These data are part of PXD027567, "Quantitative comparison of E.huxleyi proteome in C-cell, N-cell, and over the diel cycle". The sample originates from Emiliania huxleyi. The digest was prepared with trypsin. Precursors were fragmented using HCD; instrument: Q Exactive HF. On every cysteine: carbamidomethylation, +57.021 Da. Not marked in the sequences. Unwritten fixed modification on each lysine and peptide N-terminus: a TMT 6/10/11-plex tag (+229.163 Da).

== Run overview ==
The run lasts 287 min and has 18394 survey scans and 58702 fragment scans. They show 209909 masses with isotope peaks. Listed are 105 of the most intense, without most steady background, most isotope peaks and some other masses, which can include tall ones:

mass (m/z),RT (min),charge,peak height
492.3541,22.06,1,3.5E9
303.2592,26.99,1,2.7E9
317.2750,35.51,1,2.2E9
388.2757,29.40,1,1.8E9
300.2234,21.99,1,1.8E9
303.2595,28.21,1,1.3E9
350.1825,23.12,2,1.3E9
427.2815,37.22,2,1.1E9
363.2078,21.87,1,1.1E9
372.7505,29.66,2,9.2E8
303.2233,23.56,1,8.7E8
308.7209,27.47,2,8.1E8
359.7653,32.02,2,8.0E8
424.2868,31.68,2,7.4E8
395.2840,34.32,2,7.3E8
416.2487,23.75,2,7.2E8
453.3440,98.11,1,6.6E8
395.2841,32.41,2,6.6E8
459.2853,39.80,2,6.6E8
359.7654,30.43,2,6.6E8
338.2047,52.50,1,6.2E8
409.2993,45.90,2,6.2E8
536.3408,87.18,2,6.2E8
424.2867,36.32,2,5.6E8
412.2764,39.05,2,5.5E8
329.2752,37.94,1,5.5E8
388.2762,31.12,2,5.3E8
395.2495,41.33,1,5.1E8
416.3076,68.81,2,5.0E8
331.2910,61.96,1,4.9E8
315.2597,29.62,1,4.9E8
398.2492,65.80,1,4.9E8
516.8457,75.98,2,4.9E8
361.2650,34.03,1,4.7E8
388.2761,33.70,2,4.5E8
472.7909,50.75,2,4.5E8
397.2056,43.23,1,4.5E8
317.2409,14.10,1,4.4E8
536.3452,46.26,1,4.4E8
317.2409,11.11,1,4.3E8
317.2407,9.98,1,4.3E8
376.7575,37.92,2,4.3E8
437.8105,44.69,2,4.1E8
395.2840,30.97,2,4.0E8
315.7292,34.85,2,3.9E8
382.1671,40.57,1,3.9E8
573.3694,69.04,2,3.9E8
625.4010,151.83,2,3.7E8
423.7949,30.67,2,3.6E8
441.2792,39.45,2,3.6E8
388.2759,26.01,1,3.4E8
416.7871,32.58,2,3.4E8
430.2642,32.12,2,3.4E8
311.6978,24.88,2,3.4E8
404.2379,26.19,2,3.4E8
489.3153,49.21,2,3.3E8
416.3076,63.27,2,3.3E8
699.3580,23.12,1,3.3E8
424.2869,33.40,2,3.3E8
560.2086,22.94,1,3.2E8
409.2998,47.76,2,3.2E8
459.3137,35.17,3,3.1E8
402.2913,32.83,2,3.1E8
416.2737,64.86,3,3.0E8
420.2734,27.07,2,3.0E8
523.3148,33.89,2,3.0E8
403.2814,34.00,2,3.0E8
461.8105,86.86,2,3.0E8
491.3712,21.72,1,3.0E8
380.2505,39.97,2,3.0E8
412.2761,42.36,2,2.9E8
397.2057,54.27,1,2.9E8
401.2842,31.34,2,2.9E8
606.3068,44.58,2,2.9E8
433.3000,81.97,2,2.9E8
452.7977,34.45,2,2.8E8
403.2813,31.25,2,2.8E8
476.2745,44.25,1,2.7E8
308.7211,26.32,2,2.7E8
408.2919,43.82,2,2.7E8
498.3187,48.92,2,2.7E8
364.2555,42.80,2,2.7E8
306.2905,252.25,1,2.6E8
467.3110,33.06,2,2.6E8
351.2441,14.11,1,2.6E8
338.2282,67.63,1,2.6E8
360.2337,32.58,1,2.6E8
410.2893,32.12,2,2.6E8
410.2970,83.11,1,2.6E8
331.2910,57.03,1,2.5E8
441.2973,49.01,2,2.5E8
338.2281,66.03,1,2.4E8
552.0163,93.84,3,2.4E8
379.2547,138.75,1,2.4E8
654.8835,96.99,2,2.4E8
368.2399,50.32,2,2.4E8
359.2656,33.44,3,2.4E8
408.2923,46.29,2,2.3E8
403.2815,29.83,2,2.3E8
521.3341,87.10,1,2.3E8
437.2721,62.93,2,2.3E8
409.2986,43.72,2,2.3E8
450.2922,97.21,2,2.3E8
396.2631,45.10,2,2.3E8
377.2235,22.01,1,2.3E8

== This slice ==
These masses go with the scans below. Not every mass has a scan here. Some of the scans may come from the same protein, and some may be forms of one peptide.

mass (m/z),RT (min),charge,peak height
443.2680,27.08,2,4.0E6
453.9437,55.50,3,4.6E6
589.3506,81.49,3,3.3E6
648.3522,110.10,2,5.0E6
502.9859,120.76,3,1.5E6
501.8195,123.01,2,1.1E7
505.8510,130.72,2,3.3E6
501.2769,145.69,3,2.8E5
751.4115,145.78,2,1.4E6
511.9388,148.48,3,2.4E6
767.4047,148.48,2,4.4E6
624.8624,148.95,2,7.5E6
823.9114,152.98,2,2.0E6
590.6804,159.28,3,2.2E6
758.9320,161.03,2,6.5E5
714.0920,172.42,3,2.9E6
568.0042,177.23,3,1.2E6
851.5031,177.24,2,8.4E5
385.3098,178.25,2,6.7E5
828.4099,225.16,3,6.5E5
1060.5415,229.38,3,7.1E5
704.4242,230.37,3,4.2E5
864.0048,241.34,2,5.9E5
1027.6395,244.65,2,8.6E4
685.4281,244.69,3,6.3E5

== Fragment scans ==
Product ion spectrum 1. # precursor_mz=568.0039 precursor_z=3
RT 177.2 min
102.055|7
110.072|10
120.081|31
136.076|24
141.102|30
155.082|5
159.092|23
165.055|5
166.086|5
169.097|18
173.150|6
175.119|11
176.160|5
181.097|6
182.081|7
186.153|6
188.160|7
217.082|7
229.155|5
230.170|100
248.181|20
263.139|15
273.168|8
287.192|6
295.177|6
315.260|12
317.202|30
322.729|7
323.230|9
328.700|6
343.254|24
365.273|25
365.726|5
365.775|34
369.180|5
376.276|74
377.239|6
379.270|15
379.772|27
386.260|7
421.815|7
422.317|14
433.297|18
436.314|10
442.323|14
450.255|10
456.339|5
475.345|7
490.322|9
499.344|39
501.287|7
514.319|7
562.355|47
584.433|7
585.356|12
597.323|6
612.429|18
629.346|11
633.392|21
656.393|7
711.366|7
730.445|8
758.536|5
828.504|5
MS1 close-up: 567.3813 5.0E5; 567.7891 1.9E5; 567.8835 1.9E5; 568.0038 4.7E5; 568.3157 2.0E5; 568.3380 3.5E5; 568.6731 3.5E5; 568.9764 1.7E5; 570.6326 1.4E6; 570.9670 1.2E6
Candidate peptides:
- LVGLTDGSPAWK (99%)
From: enoyl-CoA hydratase (EHUX00137_LOCUS25655, A0A7S3SSR9)
Marked peaks: 230.17 [tag ion]; 376.28 [y1+]; 562.36 [y2+]; 499.34 [b3+]; 317.20 [y3++]; 343.25 [b1+]; 159.09 [imm. W]; 633.39 [y3+]; 612.43 [b4+]; 442.32 [b2+]; 315.26 [a1+]; 273.17 [y2-NH3++]; 730.45 [y4+]; 584.43 [a4+]; 828.50 [b6+]; 365.73 [y4++]

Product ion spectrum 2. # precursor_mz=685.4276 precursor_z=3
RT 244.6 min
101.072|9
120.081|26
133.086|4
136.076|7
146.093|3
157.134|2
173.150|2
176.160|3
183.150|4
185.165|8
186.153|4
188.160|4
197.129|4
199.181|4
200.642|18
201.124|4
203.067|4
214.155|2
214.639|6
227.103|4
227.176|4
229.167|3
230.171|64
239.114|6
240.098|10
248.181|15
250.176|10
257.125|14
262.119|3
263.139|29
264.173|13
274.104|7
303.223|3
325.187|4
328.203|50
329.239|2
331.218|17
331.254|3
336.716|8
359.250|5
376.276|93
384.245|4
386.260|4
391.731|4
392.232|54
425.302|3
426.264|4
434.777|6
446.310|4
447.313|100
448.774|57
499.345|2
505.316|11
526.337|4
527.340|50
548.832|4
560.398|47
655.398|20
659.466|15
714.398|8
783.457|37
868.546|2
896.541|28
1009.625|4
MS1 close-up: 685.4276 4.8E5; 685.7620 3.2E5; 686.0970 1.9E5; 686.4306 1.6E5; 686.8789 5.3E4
Candidate peptides:
- TPVQQLISDALVLAK (99%)
From: Glycylpeptide N-tetradecanoyltransferase (EMIHUDRAFT_356962, R1DXV9)
Marked peaks: 447.31 [y2+]; 376.28 [y1+]; 230.17 [tag ion]; 527.34 [b3+]; 560.40 [y3+]; 783.46 [b5+]; 896.54 [b6+]; 655.40 [b4+]; 331.22 [b1+]; 659.47 [y4+]; 257.13 [internal QQ]; 101.07 [imm. Q]; 274.10 [internal SDA]; 359.25 [y1-NH3+]; 199.18 [internal LI-CO]; 1009.63 [b7+]; 203.07 [internal SD]; 197.13 [internal PV]; 325.19 [internal PVQ]; 201.12 [internal IS]; 227.18 [internal LI]; 303.22 [a1+]; 868.55 [a6+]; 499.35 [a3+]

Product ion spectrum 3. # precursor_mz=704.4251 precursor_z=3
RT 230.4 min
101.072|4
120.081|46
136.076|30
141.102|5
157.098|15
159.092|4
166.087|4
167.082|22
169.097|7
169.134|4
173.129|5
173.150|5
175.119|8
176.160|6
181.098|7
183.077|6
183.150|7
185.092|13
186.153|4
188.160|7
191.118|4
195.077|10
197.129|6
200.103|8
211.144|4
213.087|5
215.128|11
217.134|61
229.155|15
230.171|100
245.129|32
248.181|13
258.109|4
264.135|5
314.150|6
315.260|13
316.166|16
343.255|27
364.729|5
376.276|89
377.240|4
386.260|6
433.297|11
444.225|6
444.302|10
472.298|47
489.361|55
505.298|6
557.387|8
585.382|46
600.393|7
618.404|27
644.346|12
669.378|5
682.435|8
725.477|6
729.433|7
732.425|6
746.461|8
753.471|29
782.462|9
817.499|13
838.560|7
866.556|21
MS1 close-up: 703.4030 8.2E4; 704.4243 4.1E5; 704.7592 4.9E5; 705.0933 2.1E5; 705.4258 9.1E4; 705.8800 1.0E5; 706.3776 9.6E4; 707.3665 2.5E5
Candidate peptides:
- LELPALPSPFAQELK (99%)
From: Uncharacterized protein (EMIHUDRAFT_438982, R1D8I9)
Marked peaks: 230.17 [tag ion]; 376.28 [y1+]; 217.13 [internal PF-CO]; 489.36 [y2+]; 472.30 [b2+]; 585.38 [b3+]; 120.08 [imm. F]; 245.13 [internal PF]; 753.47 [b5+]; 618.40 [y3+]; 343.26 [b1+]; 167.08 [internal PS-H2O]; 866.56 [b6+]; 316.17 [internal PFA]; 157.10 [internal PS-CO]; 817.50 [y5+]; 315.26 [a1+]; 185.09 [internal PS]; 444.30 [a2+]; 682.44 [b4+]; 746.46 [y4+]; 200.10 [internal AQ]; 557.39 [a3+]; 169.10 [internal PA]; 838.56 [a6+]; 600.39 [y3-H2O+]; 729.43 [y4-NH3+]; 183.15 [internal LP-CO]; 444.23 [internal PFAQ]; 725.48 [a5+]; 364.73 [y4-H2O++]; 141.10 [internal PA-CO]; 101.07 [imm. Q]; 258.11 [internal QE]; 211.14 [internal LP]

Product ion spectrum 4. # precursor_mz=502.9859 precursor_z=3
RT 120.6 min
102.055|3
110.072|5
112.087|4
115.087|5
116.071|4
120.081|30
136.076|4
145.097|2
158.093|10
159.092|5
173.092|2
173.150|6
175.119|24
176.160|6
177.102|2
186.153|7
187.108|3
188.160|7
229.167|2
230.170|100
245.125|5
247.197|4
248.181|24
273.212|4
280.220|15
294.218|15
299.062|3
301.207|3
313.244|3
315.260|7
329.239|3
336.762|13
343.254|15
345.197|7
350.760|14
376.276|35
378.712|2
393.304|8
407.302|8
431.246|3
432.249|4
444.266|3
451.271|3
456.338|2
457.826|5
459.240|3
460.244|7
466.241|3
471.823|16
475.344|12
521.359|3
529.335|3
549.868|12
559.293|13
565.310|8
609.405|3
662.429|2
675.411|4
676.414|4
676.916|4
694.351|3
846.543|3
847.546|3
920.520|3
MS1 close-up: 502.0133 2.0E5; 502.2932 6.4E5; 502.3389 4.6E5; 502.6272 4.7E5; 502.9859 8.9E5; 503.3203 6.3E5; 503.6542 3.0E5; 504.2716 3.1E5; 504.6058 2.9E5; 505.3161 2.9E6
Candidate peptides:
- KLIEVGFSR (99%)
From: Glycylpeptide N-tetradecanoyltransferase (EMIHUDRAFT_356962, R1DXV9)
Marked peaks: 230.17 [tag ion]; 120.08 [imm. F]; 175.12 [y1+]; 471.82 [b4++]; 294.22 [b1++]; 350.76 [b2++]; 549.87 [b6++]; 158.09 [y1-NH3+]; 565.31 [y5+]; 407.30 [b3++]; 245.13 [y2-NH3+]; 112.09 [imm. R-NH3]; 521.36 [b5++]; 102.06 [imm. E]; 920.52 [y8+]; 694.35 [y6+]; 466.24 [y4+]

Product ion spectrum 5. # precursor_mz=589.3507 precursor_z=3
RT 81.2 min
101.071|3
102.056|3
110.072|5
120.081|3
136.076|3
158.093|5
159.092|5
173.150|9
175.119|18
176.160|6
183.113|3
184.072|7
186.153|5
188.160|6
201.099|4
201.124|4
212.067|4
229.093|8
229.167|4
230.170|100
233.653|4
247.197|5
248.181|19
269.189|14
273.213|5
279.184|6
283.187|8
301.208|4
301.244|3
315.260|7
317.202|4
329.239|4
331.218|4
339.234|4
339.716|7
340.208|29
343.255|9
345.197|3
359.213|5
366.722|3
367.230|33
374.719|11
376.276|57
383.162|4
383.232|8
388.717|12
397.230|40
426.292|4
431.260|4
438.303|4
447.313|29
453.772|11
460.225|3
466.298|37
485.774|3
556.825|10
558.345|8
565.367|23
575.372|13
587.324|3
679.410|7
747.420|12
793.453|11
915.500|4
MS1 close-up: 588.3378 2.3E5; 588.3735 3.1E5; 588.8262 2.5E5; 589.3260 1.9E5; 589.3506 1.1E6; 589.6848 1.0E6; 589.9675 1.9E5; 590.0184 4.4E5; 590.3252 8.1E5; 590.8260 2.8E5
Candidate peptides:
- HVVNNLIGDQAK (99%)
From: enoyl-CoA hydratase (EHUX00137_LOCUS25655, A0A7S3SSR9)
Marked peaks: 230.17 [tag ion]; 376.28 [y1+]; 397.23 [b5++]; 466.30 [b2+]; 367.23 [b1+]; 340.21 [b4++]; 447.31 [y2+]; 565.37 [b3+]; 575.37 [y3+]; 388.72 [b5-NH3++]; 747.42 [y5+]; 793.45 [b5+]; 453.77 [b6++]; 229.09 [internal NN]; 283.19 [b3++]; 558.35 [y3-NH3+]; 679.41 [b4+]; 110.07 [imm. H]; 233.65 [b2++]; 438.30 [a2+]; 339.23 [a1+]; 201.10 [internal NN-CO]; 101.07 [imm. Q]

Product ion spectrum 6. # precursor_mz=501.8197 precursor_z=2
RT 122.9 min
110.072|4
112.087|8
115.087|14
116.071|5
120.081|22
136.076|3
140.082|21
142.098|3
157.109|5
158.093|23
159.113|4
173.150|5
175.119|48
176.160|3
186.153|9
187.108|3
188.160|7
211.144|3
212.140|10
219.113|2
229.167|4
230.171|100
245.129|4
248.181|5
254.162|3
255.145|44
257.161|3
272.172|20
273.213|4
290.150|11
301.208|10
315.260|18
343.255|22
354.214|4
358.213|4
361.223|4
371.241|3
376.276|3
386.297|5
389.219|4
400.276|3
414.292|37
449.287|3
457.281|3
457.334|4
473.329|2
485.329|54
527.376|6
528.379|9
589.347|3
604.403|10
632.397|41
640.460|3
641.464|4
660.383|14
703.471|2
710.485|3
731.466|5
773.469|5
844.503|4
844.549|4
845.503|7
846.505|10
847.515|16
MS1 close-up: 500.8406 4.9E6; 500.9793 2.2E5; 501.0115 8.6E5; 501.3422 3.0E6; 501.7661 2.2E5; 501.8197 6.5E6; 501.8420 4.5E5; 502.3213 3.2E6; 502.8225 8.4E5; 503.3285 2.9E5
Candidate peptides:
- IAAFVPR (99%)
From: 40S ribosomal protein S23 (EMIHUDRAFT_433073, R1BDA5)
Marked peaks: 230.17 [tag ion]; 485.33 [b3+]; 175.12 [y1+]; 255.15 [y2-NH3+]; 632.40 [b4+]; 414.29 [b2+]; 158.09 [y1-NH3+]; 120.08 [imm. F]; 343.26 [b1+]; 272.17 [y2+]; 315.26 [a1+]; 660.38 [y6+]; 290.15 [internal AAF]; 604.40 [a4+]; 112.09 [imm. R-NH3]; 731.47 [b5+]; 157.11 [y1-H2O+]; 386.30 [a2+]; 457.33 [a3+]; 389.22 [internal AAFV]; 354.21 [y3-NH3+]; 589.35 [y5+]; 371.24 [y3+]; 254.16 [y2-H2O+]; 219.11 [internal AF]; 703.47 [a5+]

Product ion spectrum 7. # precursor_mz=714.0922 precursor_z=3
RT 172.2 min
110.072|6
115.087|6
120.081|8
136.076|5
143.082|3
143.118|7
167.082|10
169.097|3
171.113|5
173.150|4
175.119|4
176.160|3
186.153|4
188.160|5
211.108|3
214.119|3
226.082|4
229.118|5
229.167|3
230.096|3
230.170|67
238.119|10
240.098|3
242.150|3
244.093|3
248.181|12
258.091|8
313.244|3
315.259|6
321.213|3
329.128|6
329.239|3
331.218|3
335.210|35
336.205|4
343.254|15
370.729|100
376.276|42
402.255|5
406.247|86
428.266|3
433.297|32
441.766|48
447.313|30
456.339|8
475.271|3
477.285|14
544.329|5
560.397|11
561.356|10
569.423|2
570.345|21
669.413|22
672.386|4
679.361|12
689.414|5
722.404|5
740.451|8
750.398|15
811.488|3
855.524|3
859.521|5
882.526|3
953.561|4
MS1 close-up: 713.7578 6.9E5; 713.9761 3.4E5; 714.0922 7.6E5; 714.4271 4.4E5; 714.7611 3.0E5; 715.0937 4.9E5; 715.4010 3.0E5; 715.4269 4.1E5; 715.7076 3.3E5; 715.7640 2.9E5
Candidate peptides:
- TAPAVAAAAVEVGIQQGK as its M+1 isotope (99%)
From: enoyl-CoA hydratase (EHUX00137_LOCUS25655, A0A7S3SSR9)
Marked peaks: 230.17 [tag ion]; 376.28 [y1+]; 433.30 [y2+]; 669.41 [b5+]; 570.35 [b4+]; 561.36 [y3+]; 740.45 [b6+]; 689.41 [y4+]; 859.52 [y6+]; 402.26 [b2+]; 672.39 [y4-NH3+]; 953.56 [b9+]; 882.53 [b8+]; 242.15 [internal AVA]; 811.49 [b7+]; 214.12 [internal AAA]; 331.22 [b1+]

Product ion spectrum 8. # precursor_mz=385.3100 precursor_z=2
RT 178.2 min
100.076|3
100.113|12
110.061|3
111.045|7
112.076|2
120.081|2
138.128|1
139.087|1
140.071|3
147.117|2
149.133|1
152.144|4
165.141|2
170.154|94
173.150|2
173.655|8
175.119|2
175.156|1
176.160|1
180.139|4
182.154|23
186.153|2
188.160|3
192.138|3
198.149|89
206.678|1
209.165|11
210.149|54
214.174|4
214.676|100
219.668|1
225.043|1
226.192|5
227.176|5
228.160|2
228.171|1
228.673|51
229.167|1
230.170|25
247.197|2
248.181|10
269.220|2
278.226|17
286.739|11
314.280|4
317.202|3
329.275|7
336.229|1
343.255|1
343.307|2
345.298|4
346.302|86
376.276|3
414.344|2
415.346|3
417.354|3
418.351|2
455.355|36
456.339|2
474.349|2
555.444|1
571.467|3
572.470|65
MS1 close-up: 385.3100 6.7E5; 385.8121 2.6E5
Candidate peptides: not identified

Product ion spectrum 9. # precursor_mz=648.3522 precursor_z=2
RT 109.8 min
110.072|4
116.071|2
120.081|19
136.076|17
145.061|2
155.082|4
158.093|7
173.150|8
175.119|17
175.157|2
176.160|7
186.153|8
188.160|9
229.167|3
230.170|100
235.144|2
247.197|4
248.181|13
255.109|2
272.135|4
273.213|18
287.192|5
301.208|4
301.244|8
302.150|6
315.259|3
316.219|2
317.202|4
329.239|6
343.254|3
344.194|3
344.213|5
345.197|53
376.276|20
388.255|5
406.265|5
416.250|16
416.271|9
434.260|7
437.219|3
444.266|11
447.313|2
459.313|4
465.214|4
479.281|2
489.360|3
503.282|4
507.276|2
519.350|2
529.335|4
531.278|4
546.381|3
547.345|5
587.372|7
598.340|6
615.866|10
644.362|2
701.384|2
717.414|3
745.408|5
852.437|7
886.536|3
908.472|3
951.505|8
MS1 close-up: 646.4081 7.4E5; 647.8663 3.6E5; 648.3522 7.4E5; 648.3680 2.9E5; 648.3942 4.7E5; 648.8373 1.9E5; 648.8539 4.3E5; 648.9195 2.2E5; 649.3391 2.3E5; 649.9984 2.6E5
Candidate peptides:
- DVPGFYVNR (99%)
From: enoyl-CoA hydratase (EHUX00137_LOCUS25655, A0A7S3SSR9)
Marked peaks: 230.17 [tag ion]; 345.20 [b1+]; 120.08 [imm. F]; 175.12 [y1+]; 136.08 [imm. Y]; 444.27 [b2+]; 416.27 [a2+]; 951.51 [y8+]; 852.44 [y7+]; 158.09 [y1-NH3+]; 302.15 [internal PGF]; 598.34 [b4+]; 745.41 [b5+]; 272.14 [y2-NH3+]; 465.21 [internal PGFY]; 317.20 [a1+]; 908.47 [b6+]; 717.41 [a5+]

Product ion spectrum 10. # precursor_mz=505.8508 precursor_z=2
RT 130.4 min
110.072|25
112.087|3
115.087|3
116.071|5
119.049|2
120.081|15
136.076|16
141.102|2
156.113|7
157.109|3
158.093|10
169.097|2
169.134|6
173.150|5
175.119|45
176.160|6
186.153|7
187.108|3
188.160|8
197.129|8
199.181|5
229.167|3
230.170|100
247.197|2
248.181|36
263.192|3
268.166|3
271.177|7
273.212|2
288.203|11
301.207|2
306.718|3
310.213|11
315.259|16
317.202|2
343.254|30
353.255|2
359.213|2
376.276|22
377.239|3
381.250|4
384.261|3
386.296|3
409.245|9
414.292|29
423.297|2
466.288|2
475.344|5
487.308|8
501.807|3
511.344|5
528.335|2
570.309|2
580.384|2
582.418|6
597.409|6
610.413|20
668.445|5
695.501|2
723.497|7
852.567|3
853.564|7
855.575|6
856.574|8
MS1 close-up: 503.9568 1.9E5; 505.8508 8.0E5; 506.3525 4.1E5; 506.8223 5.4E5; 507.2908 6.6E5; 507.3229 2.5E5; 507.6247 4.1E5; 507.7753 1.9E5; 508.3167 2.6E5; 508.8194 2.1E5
Candidate peptides:
- LAPVLIR (80%)
From: Glycylpeptide N-tetradecanoyltransferase (EMIHUDRAFT_356962, R1DXV9), if the peptide is right
Marked peaks: 230.17 [tag ion]; 175.12 [y1+]; 343.25 [b1+]; 414.29 [b2+]; 610.41 [b4+]; 315.26 [a1+]; 288.20 [y2+]; 310.21 [internal PVL]; 158.09 [y1-NH3+]; 271.18 [y2-NH3+]; 723.50 [b5+]; 597.41 [y5+]; 582.42 [a4+]; 668.45 [y6+]; 511.34 [b3+]; 381.25 [internal APVL]; 268.17 [internal APV]; 386.30 [a2+]; 112.09 [imm. R-NH3]; 157.11 [y1-H2O+]; 384.26 [y3-NH3+]; 695.50 [a5+]; 580.38 [y5-NH3+]; 423.30 [internal PVLI]

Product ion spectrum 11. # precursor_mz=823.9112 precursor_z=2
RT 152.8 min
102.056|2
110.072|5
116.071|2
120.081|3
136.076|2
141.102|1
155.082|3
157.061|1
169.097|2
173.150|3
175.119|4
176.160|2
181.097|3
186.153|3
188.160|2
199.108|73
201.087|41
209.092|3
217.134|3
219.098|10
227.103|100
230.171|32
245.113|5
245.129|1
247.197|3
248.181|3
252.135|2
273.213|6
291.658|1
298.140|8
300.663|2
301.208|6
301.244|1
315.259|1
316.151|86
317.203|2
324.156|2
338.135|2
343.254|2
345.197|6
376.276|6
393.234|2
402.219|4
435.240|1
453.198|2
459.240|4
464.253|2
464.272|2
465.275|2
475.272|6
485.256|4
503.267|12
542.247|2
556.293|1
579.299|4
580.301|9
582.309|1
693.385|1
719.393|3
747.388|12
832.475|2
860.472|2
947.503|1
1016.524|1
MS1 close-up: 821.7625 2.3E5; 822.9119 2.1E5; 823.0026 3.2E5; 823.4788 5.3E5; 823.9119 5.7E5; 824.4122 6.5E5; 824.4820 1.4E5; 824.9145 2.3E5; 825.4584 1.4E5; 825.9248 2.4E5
Candidate peptides:
- DGTPFISSAPEPEA (99%)
From: enoyl-CoA hydratase (EHUX00137_LOCUS25655, A0A7S3SSR9)
Marked peaks: 316.15 [y3+]; 201.09 [y2-H2O+]; 230.17 [tag ion]; 503.27 [b3+]; 747.39 [b5+]; 219.10 [y2+]; 298.14 [y3-H2O+]; 345.20 [b1+]; 475.27 [a3+]; 402.22 [b2+]; 485.26 [b3-H2O+]; 719.39 [a5+]; 120.08 [imm. F]; 102.06 [imm. E]; 317.20 [a1+]; 324.16 [internal PEP]; 453.20 [internal PEPE]; 542.25 [y5+]; 860.47 [b6+]; 832.48 [a6+]; 1016.52 [b8-H2O+]; 582.31 [b4-H2O+]; 947.50 [b7+]

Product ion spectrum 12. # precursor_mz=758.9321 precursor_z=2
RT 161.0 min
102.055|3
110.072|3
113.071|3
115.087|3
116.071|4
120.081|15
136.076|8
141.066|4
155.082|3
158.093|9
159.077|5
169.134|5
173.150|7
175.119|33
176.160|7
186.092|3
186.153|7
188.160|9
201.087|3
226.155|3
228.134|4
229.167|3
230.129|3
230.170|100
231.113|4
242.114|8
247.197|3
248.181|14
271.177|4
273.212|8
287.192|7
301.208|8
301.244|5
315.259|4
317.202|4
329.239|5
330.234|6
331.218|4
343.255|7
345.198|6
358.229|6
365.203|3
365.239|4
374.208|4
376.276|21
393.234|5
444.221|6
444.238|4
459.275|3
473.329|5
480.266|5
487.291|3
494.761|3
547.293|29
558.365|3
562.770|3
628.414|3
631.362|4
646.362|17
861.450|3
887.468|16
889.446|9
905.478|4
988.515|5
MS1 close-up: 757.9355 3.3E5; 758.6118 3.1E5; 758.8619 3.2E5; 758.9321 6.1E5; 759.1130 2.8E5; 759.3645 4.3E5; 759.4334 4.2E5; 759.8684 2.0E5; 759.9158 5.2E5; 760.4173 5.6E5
Candidate peptides:
- GATTAEEVVAALR (90%)
From: FAD-binding domain-containing protein (EHUX00137_LOCUS12874, A0A7S3S2K4)
Marked peaks: 230.17 [tag ion]; 175.12 [y1+]; 889.45 [b7+]; 158.09 [y1-NH3+]; 287.19 [b1+]; 330.23 [a2+]; 358.23 [b2+]; 988.52 [b8+]; 631.36 [b5+]; 271.18 [y2-NH3+]; 628.41 [y6+]; 102.06 [imm. E]; 861.45 [a7+]; 459.28 [b3+]

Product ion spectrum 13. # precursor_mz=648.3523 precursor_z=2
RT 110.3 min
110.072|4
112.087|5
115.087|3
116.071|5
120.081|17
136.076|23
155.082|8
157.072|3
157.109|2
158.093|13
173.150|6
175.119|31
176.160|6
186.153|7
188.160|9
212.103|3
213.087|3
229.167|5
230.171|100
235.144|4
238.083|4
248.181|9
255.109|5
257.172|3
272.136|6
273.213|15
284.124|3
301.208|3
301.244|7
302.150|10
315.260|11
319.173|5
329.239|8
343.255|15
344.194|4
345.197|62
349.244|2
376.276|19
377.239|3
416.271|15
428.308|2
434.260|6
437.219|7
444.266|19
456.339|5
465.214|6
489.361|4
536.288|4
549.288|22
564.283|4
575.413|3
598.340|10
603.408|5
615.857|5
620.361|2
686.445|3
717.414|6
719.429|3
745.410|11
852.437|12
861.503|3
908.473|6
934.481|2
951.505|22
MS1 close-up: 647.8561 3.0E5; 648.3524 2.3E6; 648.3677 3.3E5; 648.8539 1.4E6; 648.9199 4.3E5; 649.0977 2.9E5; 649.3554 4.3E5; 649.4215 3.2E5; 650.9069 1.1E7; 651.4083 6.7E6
The same precursor as scan 9. Recurring here: scan 9's b1+, b2+, b4+, b5+, b6+, y1+, y7+ and y8+.
Candidate peptides:
- DVPGFYVNR (99%)
From: enoyl-CoA hydratase (EHUX00137_LOCUS25655, A0A7S3SSR9)
Marked peaks: 230.17 [tag ion]; 345.20 [b1+]; 175.12 [y1+]; 136.08 [imm. Y]; 951.51 [y8+]; 444.27 [b2+]; 120.08 [imm. F]; 416.27 [a2+]; 158.09 [y1-NH3+]; 852.44 [y7+]; 745.41 [b5+]; 598.34 [b4+]; 302.15 [internal PGF]; 272.14 [y2-NH3+]; 717.41 [a5+]; 465.21 [internal PGFY]; 908.47 [b6+]; 112.09 [imm. R-NH3]; 564.28 [internal PGFYV]; 934.48 [y8-NH3+]; 157.11 [y1-H2O+]

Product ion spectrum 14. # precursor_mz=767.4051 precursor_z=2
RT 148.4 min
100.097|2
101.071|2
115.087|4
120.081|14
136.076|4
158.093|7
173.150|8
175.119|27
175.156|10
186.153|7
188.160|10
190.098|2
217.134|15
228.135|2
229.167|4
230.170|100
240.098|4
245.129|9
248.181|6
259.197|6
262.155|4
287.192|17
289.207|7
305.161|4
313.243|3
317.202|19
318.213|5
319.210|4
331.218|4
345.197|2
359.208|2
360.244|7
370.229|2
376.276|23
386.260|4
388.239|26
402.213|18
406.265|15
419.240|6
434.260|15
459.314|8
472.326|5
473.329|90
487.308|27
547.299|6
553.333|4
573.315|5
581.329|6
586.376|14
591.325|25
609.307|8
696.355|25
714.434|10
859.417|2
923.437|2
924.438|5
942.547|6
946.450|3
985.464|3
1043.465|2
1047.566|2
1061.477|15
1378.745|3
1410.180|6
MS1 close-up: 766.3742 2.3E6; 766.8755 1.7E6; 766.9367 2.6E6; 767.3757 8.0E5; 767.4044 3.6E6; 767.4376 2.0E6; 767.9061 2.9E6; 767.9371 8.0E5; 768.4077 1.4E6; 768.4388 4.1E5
Candidate peptides:
- GFFDYSDPK (99%)
From: enoyl-CoA hydratase (EHUX00137_LOCUS25655, A0A7S3SSR9)
Marked peaks: 230.17 [tag ion]; 473.33 [y2+]; 696.36 [b4+]; 376.28 [y1+]; 287.19 [b1+]; 434.26 [b2+]; 1061.48 [b7+]; 406.27 [a2+]; 120.08 [imm. F]; 581.33 [b3+]; 259.20 [a1+]; 553.33 [a3+]; 136.08 [imm. Y]; 946.45 [b6+]; 859.42 [b5+]; 1043.47 [b7-H2O+]
Probably co-isolated: SAVVQIDATPFR, charge 2, m/z 766.94; its peaks: 175.12 [y1+]; 388.24 [b2+]; 419.24 [y3+]; 487.31 [b3+]; 586.38 [b4+]; 591.33 [y5+]; 714.43 [b5+]; 942.55 [b7+]

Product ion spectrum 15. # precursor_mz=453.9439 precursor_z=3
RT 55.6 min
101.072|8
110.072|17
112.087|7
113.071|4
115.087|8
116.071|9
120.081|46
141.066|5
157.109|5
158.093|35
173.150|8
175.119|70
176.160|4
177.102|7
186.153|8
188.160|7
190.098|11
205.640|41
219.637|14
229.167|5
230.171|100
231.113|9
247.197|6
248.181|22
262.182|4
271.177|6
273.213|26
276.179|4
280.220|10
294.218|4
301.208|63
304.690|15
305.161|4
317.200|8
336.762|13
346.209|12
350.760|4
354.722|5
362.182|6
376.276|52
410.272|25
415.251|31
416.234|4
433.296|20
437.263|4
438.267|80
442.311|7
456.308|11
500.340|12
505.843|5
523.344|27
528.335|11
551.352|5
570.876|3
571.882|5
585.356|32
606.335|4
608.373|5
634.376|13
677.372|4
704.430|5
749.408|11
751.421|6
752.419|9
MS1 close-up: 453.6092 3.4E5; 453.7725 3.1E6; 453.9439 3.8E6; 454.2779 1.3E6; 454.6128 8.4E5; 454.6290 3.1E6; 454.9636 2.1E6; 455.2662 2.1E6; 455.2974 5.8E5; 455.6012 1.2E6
Candidate peptides:
- AHLGTQFK (98%)
From: 40S ribosomal protein S23 (EMIHUDRAFT_433073, R1BDA5)
Marked peaks: 230.17 [tag ion]; 438.27 [b2+]; 301.21 [b1+]; 376.28 [y1+]; 120.08 [imm. F]; 523.34 [y2+]; 273.21 [a1+]; 410.27 [a2+]; 110.07 [imm. H]; 304.69 [b4++]; 219.64 [b2++]; 634.38 [y3-NH3+]; 346.21 [b5-H2O++]; 101.07 [imm. Q]; 608.37 [b4+]; 551.35 [b3+]; 276.18 [b3++]

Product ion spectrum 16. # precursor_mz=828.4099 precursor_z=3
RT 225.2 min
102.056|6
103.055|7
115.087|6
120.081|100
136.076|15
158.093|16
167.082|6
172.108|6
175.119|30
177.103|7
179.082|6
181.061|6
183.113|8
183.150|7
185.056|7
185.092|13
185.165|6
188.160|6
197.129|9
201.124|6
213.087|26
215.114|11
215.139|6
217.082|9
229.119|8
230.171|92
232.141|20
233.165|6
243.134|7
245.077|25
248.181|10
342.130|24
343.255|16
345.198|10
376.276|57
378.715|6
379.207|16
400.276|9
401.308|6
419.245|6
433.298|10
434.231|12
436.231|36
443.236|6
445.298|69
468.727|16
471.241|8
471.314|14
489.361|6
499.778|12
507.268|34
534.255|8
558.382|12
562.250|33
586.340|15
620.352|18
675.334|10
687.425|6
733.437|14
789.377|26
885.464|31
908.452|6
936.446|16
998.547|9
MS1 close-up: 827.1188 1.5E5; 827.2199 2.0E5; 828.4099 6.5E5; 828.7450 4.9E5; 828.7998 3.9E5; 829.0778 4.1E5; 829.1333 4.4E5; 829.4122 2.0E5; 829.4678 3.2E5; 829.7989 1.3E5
Candidate peptides:
- DGCLNFIDENDEVLIAGFGR (99%)
From: 40S ribosomal protein S23 (EMIHUDRAFT_433073, R1BDA5)
Marked peaks: 120.08 [imm. F]; 230.17 [tag ion]; 436.23 [y4+]; 507.27 [y5+]; 562.25 [b3+]; 175.12 [y1+]; 789.38 [b5+]; 232.14 [y2+]; 620.35 [y6+]; 379.21 [y3+]; 158.09 [y1-NH3+]; 936.45 [b6+]; 733.44 [y7+]; 215.11 [y2-NH3+]; 675.33 [b4+]; 345.20 [b1+]; 534.26 [a3+]; 908.45 [a6+]; 102.06 [imm. E]

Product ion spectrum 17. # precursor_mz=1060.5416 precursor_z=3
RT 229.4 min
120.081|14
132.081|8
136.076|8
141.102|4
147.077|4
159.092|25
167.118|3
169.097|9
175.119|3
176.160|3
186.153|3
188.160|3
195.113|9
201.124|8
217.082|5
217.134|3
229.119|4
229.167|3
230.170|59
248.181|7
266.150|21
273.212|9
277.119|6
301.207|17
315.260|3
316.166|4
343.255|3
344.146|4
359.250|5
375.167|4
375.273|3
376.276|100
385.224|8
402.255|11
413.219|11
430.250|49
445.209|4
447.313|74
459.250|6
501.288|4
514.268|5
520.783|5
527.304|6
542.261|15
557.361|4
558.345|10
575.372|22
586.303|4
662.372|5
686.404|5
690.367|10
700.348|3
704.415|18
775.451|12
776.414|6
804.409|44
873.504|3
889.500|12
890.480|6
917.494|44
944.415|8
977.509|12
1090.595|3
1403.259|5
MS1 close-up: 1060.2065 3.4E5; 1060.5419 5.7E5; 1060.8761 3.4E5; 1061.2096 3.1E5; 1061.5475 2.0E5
Candidate peptides:
- AEPYNLPPAFEWTDLDLSDAEQAK as its M+1 isotope (99%)
From: Glycylpeptide N-tetradecanoyltransferase (EMIHUDRAFT_356962, R1DXV9)
Marked peaks: 376.28 [y1+]; 447.31 [y2+]; 230.17 [tag ion]; 430.25 [b2+]; 804.41 [b5+]; 917.49 [b6+]; 159.09 [imm. W]; 575.37 [y3+]; 266.15 [internal PPA]; 704.42 [y4+]; 301.21 [b1+]; 542.26 [internal PPAFE]; 120.08 [imm. F]; 775.45 [y5+]; 889.50 [a6+]; 977.51 [y7+]; 402.26 [a2+]; 413.22 [internal PPAF]; 690.37 [b4+]; 558.35 [y3-NH3+]; 273.21 [a1+]; 195.11 [internal PP]; 169.10 [internal PA]; 201.12 [internal LS]; 136.08 [imm. Y]; 277.12 [internal FE]; 776.41 [a5+]; 890.48 [y6+]; 527.30 [b3+]; 662.37 [a4+]; 217.08 [internal TD]; 686.40 [y4-H2O+]; 359.25 [y1-NH3+]; 141.10 [internal PA-CO]; 557.36 [y3-H2O+]; 316.17 [internal PAF]; 445.21 [internal PAFE]; 229.12 [internal DL]; 344.15 [internal DLD]; 375.17 [internal PYN]; 1090.60 [y8+]; 167.12 [internal PP-CO]

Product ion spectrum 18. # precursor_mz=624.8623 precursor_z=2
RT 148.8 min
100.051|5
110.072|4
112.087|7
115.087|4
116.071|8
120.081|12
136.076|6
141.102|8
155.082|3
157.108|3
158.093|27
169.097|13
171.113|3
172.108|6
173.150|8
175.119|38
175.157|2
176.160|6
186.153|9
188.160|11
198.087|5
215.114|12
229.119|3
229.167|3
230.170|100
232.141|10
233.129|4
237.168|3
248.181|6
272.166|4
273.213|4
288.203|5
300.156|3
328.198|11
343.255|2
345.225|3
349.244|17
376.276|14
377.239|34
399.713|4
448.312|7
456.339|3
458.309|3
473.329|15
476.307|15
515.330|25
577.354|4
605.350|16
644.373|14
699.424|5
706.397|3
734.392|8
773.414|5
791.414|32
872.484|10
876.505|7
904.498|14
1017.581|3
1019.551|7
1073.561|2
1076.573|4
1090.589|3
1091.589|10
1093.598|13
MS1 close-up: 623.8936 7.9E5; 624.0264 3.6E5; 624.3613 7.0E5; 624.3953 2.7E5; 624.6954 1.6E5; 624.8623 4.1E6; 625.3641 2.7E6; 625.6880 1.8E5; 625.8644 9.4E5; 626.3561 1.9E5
Candidate peptides:
- FVEEGLLGR (99%)
From: enoyl-CoA hydratase (EHUX00137_LOCUS25655, A0A7S3SSR9)
Marked peaks: 230.17 [tag ion]; 175.12 [y1+]; 377.24 [b1+]; 791.41 [b5+]; 158.09 [y1-NH3+]; 515.33 [y5+]; 349.24 [a1+]; 605.35 [b3+]; 476.31 [b2+]; 644.37 [y6+]; 904.50 [b6+]; 215.11 [y2-NH3+]; 120.08 [imm. F]; 328.20 [y3-NH3+]; 232.14 [y2+]; 872.48 [y8+]; 734.39 [b4+]; 876.51 [a6+]; 112.09 [imm. R-NH3]; 448.31 [a2+]; 773.41 [y7+]; 577.35 [a3+]; 157.11 [y1-H2O+]; 345.23 [y3+]; 300.16 [internal EGL]; 706.40 [a4+]; 229.12 [internal VE]; 171.11 [internal GL]; 1017.58 [b7+]; 458.31 [y4+]

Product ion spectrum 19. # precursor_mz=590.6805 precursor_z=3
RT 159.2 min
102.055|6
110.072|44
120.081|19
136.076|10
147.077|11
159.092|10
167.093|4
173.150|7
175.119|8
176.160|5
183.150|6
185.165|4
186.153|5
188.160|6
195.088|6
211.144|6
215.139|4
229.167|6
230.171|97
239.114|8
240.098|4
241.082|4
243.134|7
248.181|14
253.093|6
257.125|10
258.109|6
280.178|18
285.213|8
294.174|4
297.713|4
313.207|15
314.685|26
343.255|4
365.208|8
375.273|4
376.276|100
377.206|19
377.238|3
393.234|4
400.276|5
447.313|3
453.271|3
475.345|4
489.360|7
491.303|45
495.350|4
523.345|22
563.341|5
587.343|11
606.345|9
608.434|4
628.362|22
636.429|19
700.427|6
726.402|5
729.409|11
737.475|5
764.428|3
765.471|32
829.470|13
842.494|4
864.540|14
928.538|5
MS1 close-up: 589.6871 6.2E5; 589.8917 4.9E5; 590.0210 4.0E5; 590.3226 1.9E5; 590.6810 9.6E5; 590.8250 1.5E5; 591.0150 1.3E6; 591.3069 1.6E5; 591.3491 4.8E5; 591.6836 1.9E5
Candidate peptides:
- M(ox)PLLEVITHDK (99%)
From: enoyl-CoA hydratase (EHUX00137_LOCUS25655, A0A7S3SSR9)
Marked peaks: 376.28 [y1+]; 230.17 [tag ion]; 491.30 [y2+]; 110.07 [imm. H]; 765.47 [b5-CH4SO+]; 314.69 [y3++]; 523.35 [b3-CH4SO+]; 628.36 [y3+]; 377.21 [b1+]; 636.43 [b4-CH4SO+]; 864.54 [b6-CH4SO+]; 829.47 [b5+]; 729.41 [y4+]; 587.34 [b3+]; 365.21 [y4++]; 700.43 [b4+]; 102.06 [imm. E]; 928.54 [b6+]; 842.49 [y5+]; 453.27 [internal PLLE]

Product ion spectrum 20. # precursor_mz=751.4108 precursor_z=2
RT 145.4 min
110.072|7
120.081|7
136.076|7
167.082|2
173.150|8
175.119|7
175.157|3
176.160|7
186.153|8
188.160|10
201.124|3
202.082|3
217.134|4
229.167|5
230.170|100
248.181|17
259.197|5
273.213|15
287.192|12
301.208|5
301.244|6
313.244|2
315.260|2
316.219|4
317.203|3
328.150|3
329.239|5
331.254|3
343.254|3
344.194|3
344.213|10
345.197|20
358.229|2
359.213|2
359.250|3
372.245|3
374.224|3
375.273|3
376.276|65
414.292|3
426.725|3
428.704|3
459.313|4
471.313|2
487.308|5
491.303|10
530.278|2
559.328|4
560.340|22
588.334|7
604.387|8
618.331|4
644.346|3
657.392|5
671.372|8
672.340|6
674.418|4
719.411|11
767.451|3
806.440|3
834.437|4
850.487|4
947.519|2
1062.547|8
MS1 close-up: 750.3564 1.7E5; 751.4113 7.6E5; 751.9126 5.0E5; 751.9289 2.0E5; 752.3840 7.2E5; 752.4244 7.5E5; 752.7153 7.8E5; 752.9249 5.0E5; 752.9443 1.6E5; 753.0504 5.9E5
Candidate peptides:
- GGPFM(ox)YIDK (95%)
From: enoyl-CoA hydratase (EHUX00137_LOCUS25655, A0A7S3SSR9)
Marked peaks: 230.17 [tag ion]; 376.28 [y1+]; 560.34 [a4+]; 287.19 [b1+]; 719.41 [parent-CH4SO++]; 491.30 [y2+]; 344.21 [b2+]; 604.39 [y3+]; 671.37 [b5-CH4SO+]; 1062.55 [b8-CH4SO+]; 120.08 [imm. F]; 588.33 [b4+]; 136.08 [imm. Y]; 259.20 [a1+]; 316.22 [a2+]; 834.44 [b6-CH4SO+]; 850.49 [y5-CH4SO+]; 767.45 [y4+]; 359.25 [y1-NH3+]; 947.52 [b7-CH4SO+]

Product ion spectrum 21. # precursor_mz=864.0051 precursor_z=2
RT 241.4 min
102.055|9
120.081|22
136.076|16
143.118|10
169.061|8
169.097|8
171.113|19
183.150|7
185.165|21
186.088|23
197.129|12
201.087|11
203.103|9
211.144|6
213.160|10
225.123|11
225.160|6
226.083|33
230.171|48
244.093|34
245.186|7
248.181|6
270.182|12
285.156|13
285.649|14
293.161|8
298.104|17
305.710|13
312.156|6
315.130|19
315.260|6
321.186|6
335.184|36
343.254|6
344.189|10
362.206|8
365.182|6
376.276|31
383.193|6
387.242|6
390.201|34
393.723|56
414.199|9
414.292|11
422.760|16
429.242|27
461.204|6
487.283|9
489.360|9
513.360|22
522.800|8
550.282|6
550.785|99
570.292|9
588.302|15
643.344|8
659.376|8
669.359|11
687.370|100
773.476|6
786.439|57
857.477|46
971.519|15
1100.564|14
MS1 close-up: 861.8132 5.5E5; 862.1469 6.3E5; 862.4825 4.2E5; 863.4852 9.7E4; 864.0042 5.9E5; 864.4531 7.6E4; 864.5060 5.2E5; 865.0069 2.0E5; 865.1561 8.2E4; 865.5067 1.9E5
Candidate peptides:
- CPTVVANEIGLVLL (95%)
From: Glycylpeptide N-tetradecanoyltransferase (EMIHUDRAFT_356962, R1DXV9)
Marked peaks: 687.37 [b4+]; 786.44 [b5+]; 230.17 [tag ion]; 857.48 [b6+]; 390.20 [b1+]; 315.13 [internal ANE]; 971.52 [b7+]; 588.30 [b3+]; 1100.56 [b8+]; 285.16 [internal VAN]; 270.18 [internal VVA]; 669.36 [b4-H2O+]; 570.29 [b3-H2O+]; 102.06 [imm. E]; 414.20 [internal VANE]; 659.38 [a4+]; 362.21 [a1+]; 245.19 [y2+]

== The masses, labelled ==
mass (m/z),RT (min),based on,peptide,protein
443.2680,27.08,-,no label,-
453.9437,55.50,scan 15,AHLGTQFK,40S ribosomal protein S23 (R1BDA5)
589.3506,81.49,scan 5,HVVNNLIGDQAK,enoyl-CoA hydratase (A0A7S3SSR9)
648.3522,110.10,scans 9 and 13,DVPGFYVNR,enoyl-CoA hydratase (A0A7S3SSR9)
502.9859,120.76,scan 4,KLIEVGFSR,Glycylpeptide N-tetradecanoyltransferase (R1DXV9)
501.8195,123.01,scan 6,IAAFVPR,40S ribosomal protein S23 (R1BDA5)
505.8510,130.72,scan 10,LAPVLIR (uncertain),"Glycylpeptide N-tetradecanoyltransferase (R1DXV9), if the peptide is right"
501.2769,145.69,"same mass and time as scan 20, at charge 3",GGPFM(ox)YIDK,enoyl-CoA hydratase (A0A7S3SSR9)
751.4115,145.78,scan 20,GGPFM(ox)YIDK,enoyl-CoA hydratase (A0A7S3SSR9)
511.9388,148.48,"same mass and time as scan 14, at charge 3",GFFDYSDPK,enoyl-CoA hydratase (A0A7S3SSR9)
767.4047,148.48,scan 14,GFFDYSDPK,enoyl-CoA hydratase (A0A7S3SSR9)
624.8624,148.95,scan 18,FVEEGLLGR,enoyl-CoA hydratase (A0A7S3SSR9)
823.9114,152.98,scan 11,DGTPFISSAPEPEA,enoyl-CoA hydratase (A0A7S3SSR9)
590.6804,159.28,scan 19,M(ox)PLLEVITHDK,enoyl-CoA hydratase (A0A7S3SSR9)
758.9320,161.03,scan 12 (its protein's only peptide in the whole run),GATTAEEVVAALR,FAD-binding domain-containing protein (A0A7S3S2K4) (rests on one peptide)
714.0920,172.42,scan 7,TAPAVAAAAVEVGIQQGK as its M+1 isotope,enoyl-CoA hydratase (A0A7S3SSR9)
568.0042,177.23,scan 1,LVGLTDGSPAWK,enoyl-CoA hydratase (A0A7S3SSR9)
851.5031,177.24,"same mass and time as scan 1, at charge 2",LVGLTDGSPAWK,enoyl-CoA hydratase (A0A7S3SSR9)
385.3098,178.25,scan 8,no label,-
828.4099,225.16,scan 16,DGCLNFIDENDEVLIAGFGR,40S ribosomal protein S23 (R1BDA5)
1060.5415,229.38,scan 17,AEPYNLPPAFEWTDLDLSDAEQAK as its M+1 isotope,Glycylpeptide N-tetradecanoyltransferase (R1DXV9)
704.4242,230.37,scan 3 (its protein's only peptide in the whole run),LELPALPSPFAQELK,Uncharacterized protein (R1D8I9) (rests on one peptide)
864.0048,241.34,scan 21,CPTVVANEIGLVLL,Glycylpeptide N-tetradecanoyltransferase (R1DXV9)
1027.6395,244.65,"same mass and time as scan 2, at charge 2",TPVQQLISDALVLAK,Glycylpeptide N-tetradecanoyltransferase (R1DXV9)
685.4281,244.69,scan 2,TPVQQLISDALVLAK,Glycylpeptide N-tetradecanoyltransferase (R1DXV9)

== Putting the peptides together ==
- Scans 1, 5, 7, 9, 11, 13, 14, 18, 19 and 20: 9 peptides of enoyl-CoA hydratase (EHUX00137_LOCUS25655, A0A7S3SSR9). These scans cover residues 421-432, 503-531, 538-546, 595-606, 624-632, 637-645, 719-727 and 760-773 of its 773 residues.
- Scans 2, 4, 17 and 21: 4 peptides of Glycylpeptide N-tetradecanoyltransferase (EMIHUDRAFT_356962, R1DXV9). These scans cover residues 45-68, 258-266, 386-400 and 440-453 of its 453 residues. Scan 10 may belong here too.
- Scans 6, 15 and 16: 3 peptides of 40S ribosomal protein S23 (EMIHUDRAFT_433073, R1BDA5). These scans cover residues 32-39 and 83-109 of its 145 residues.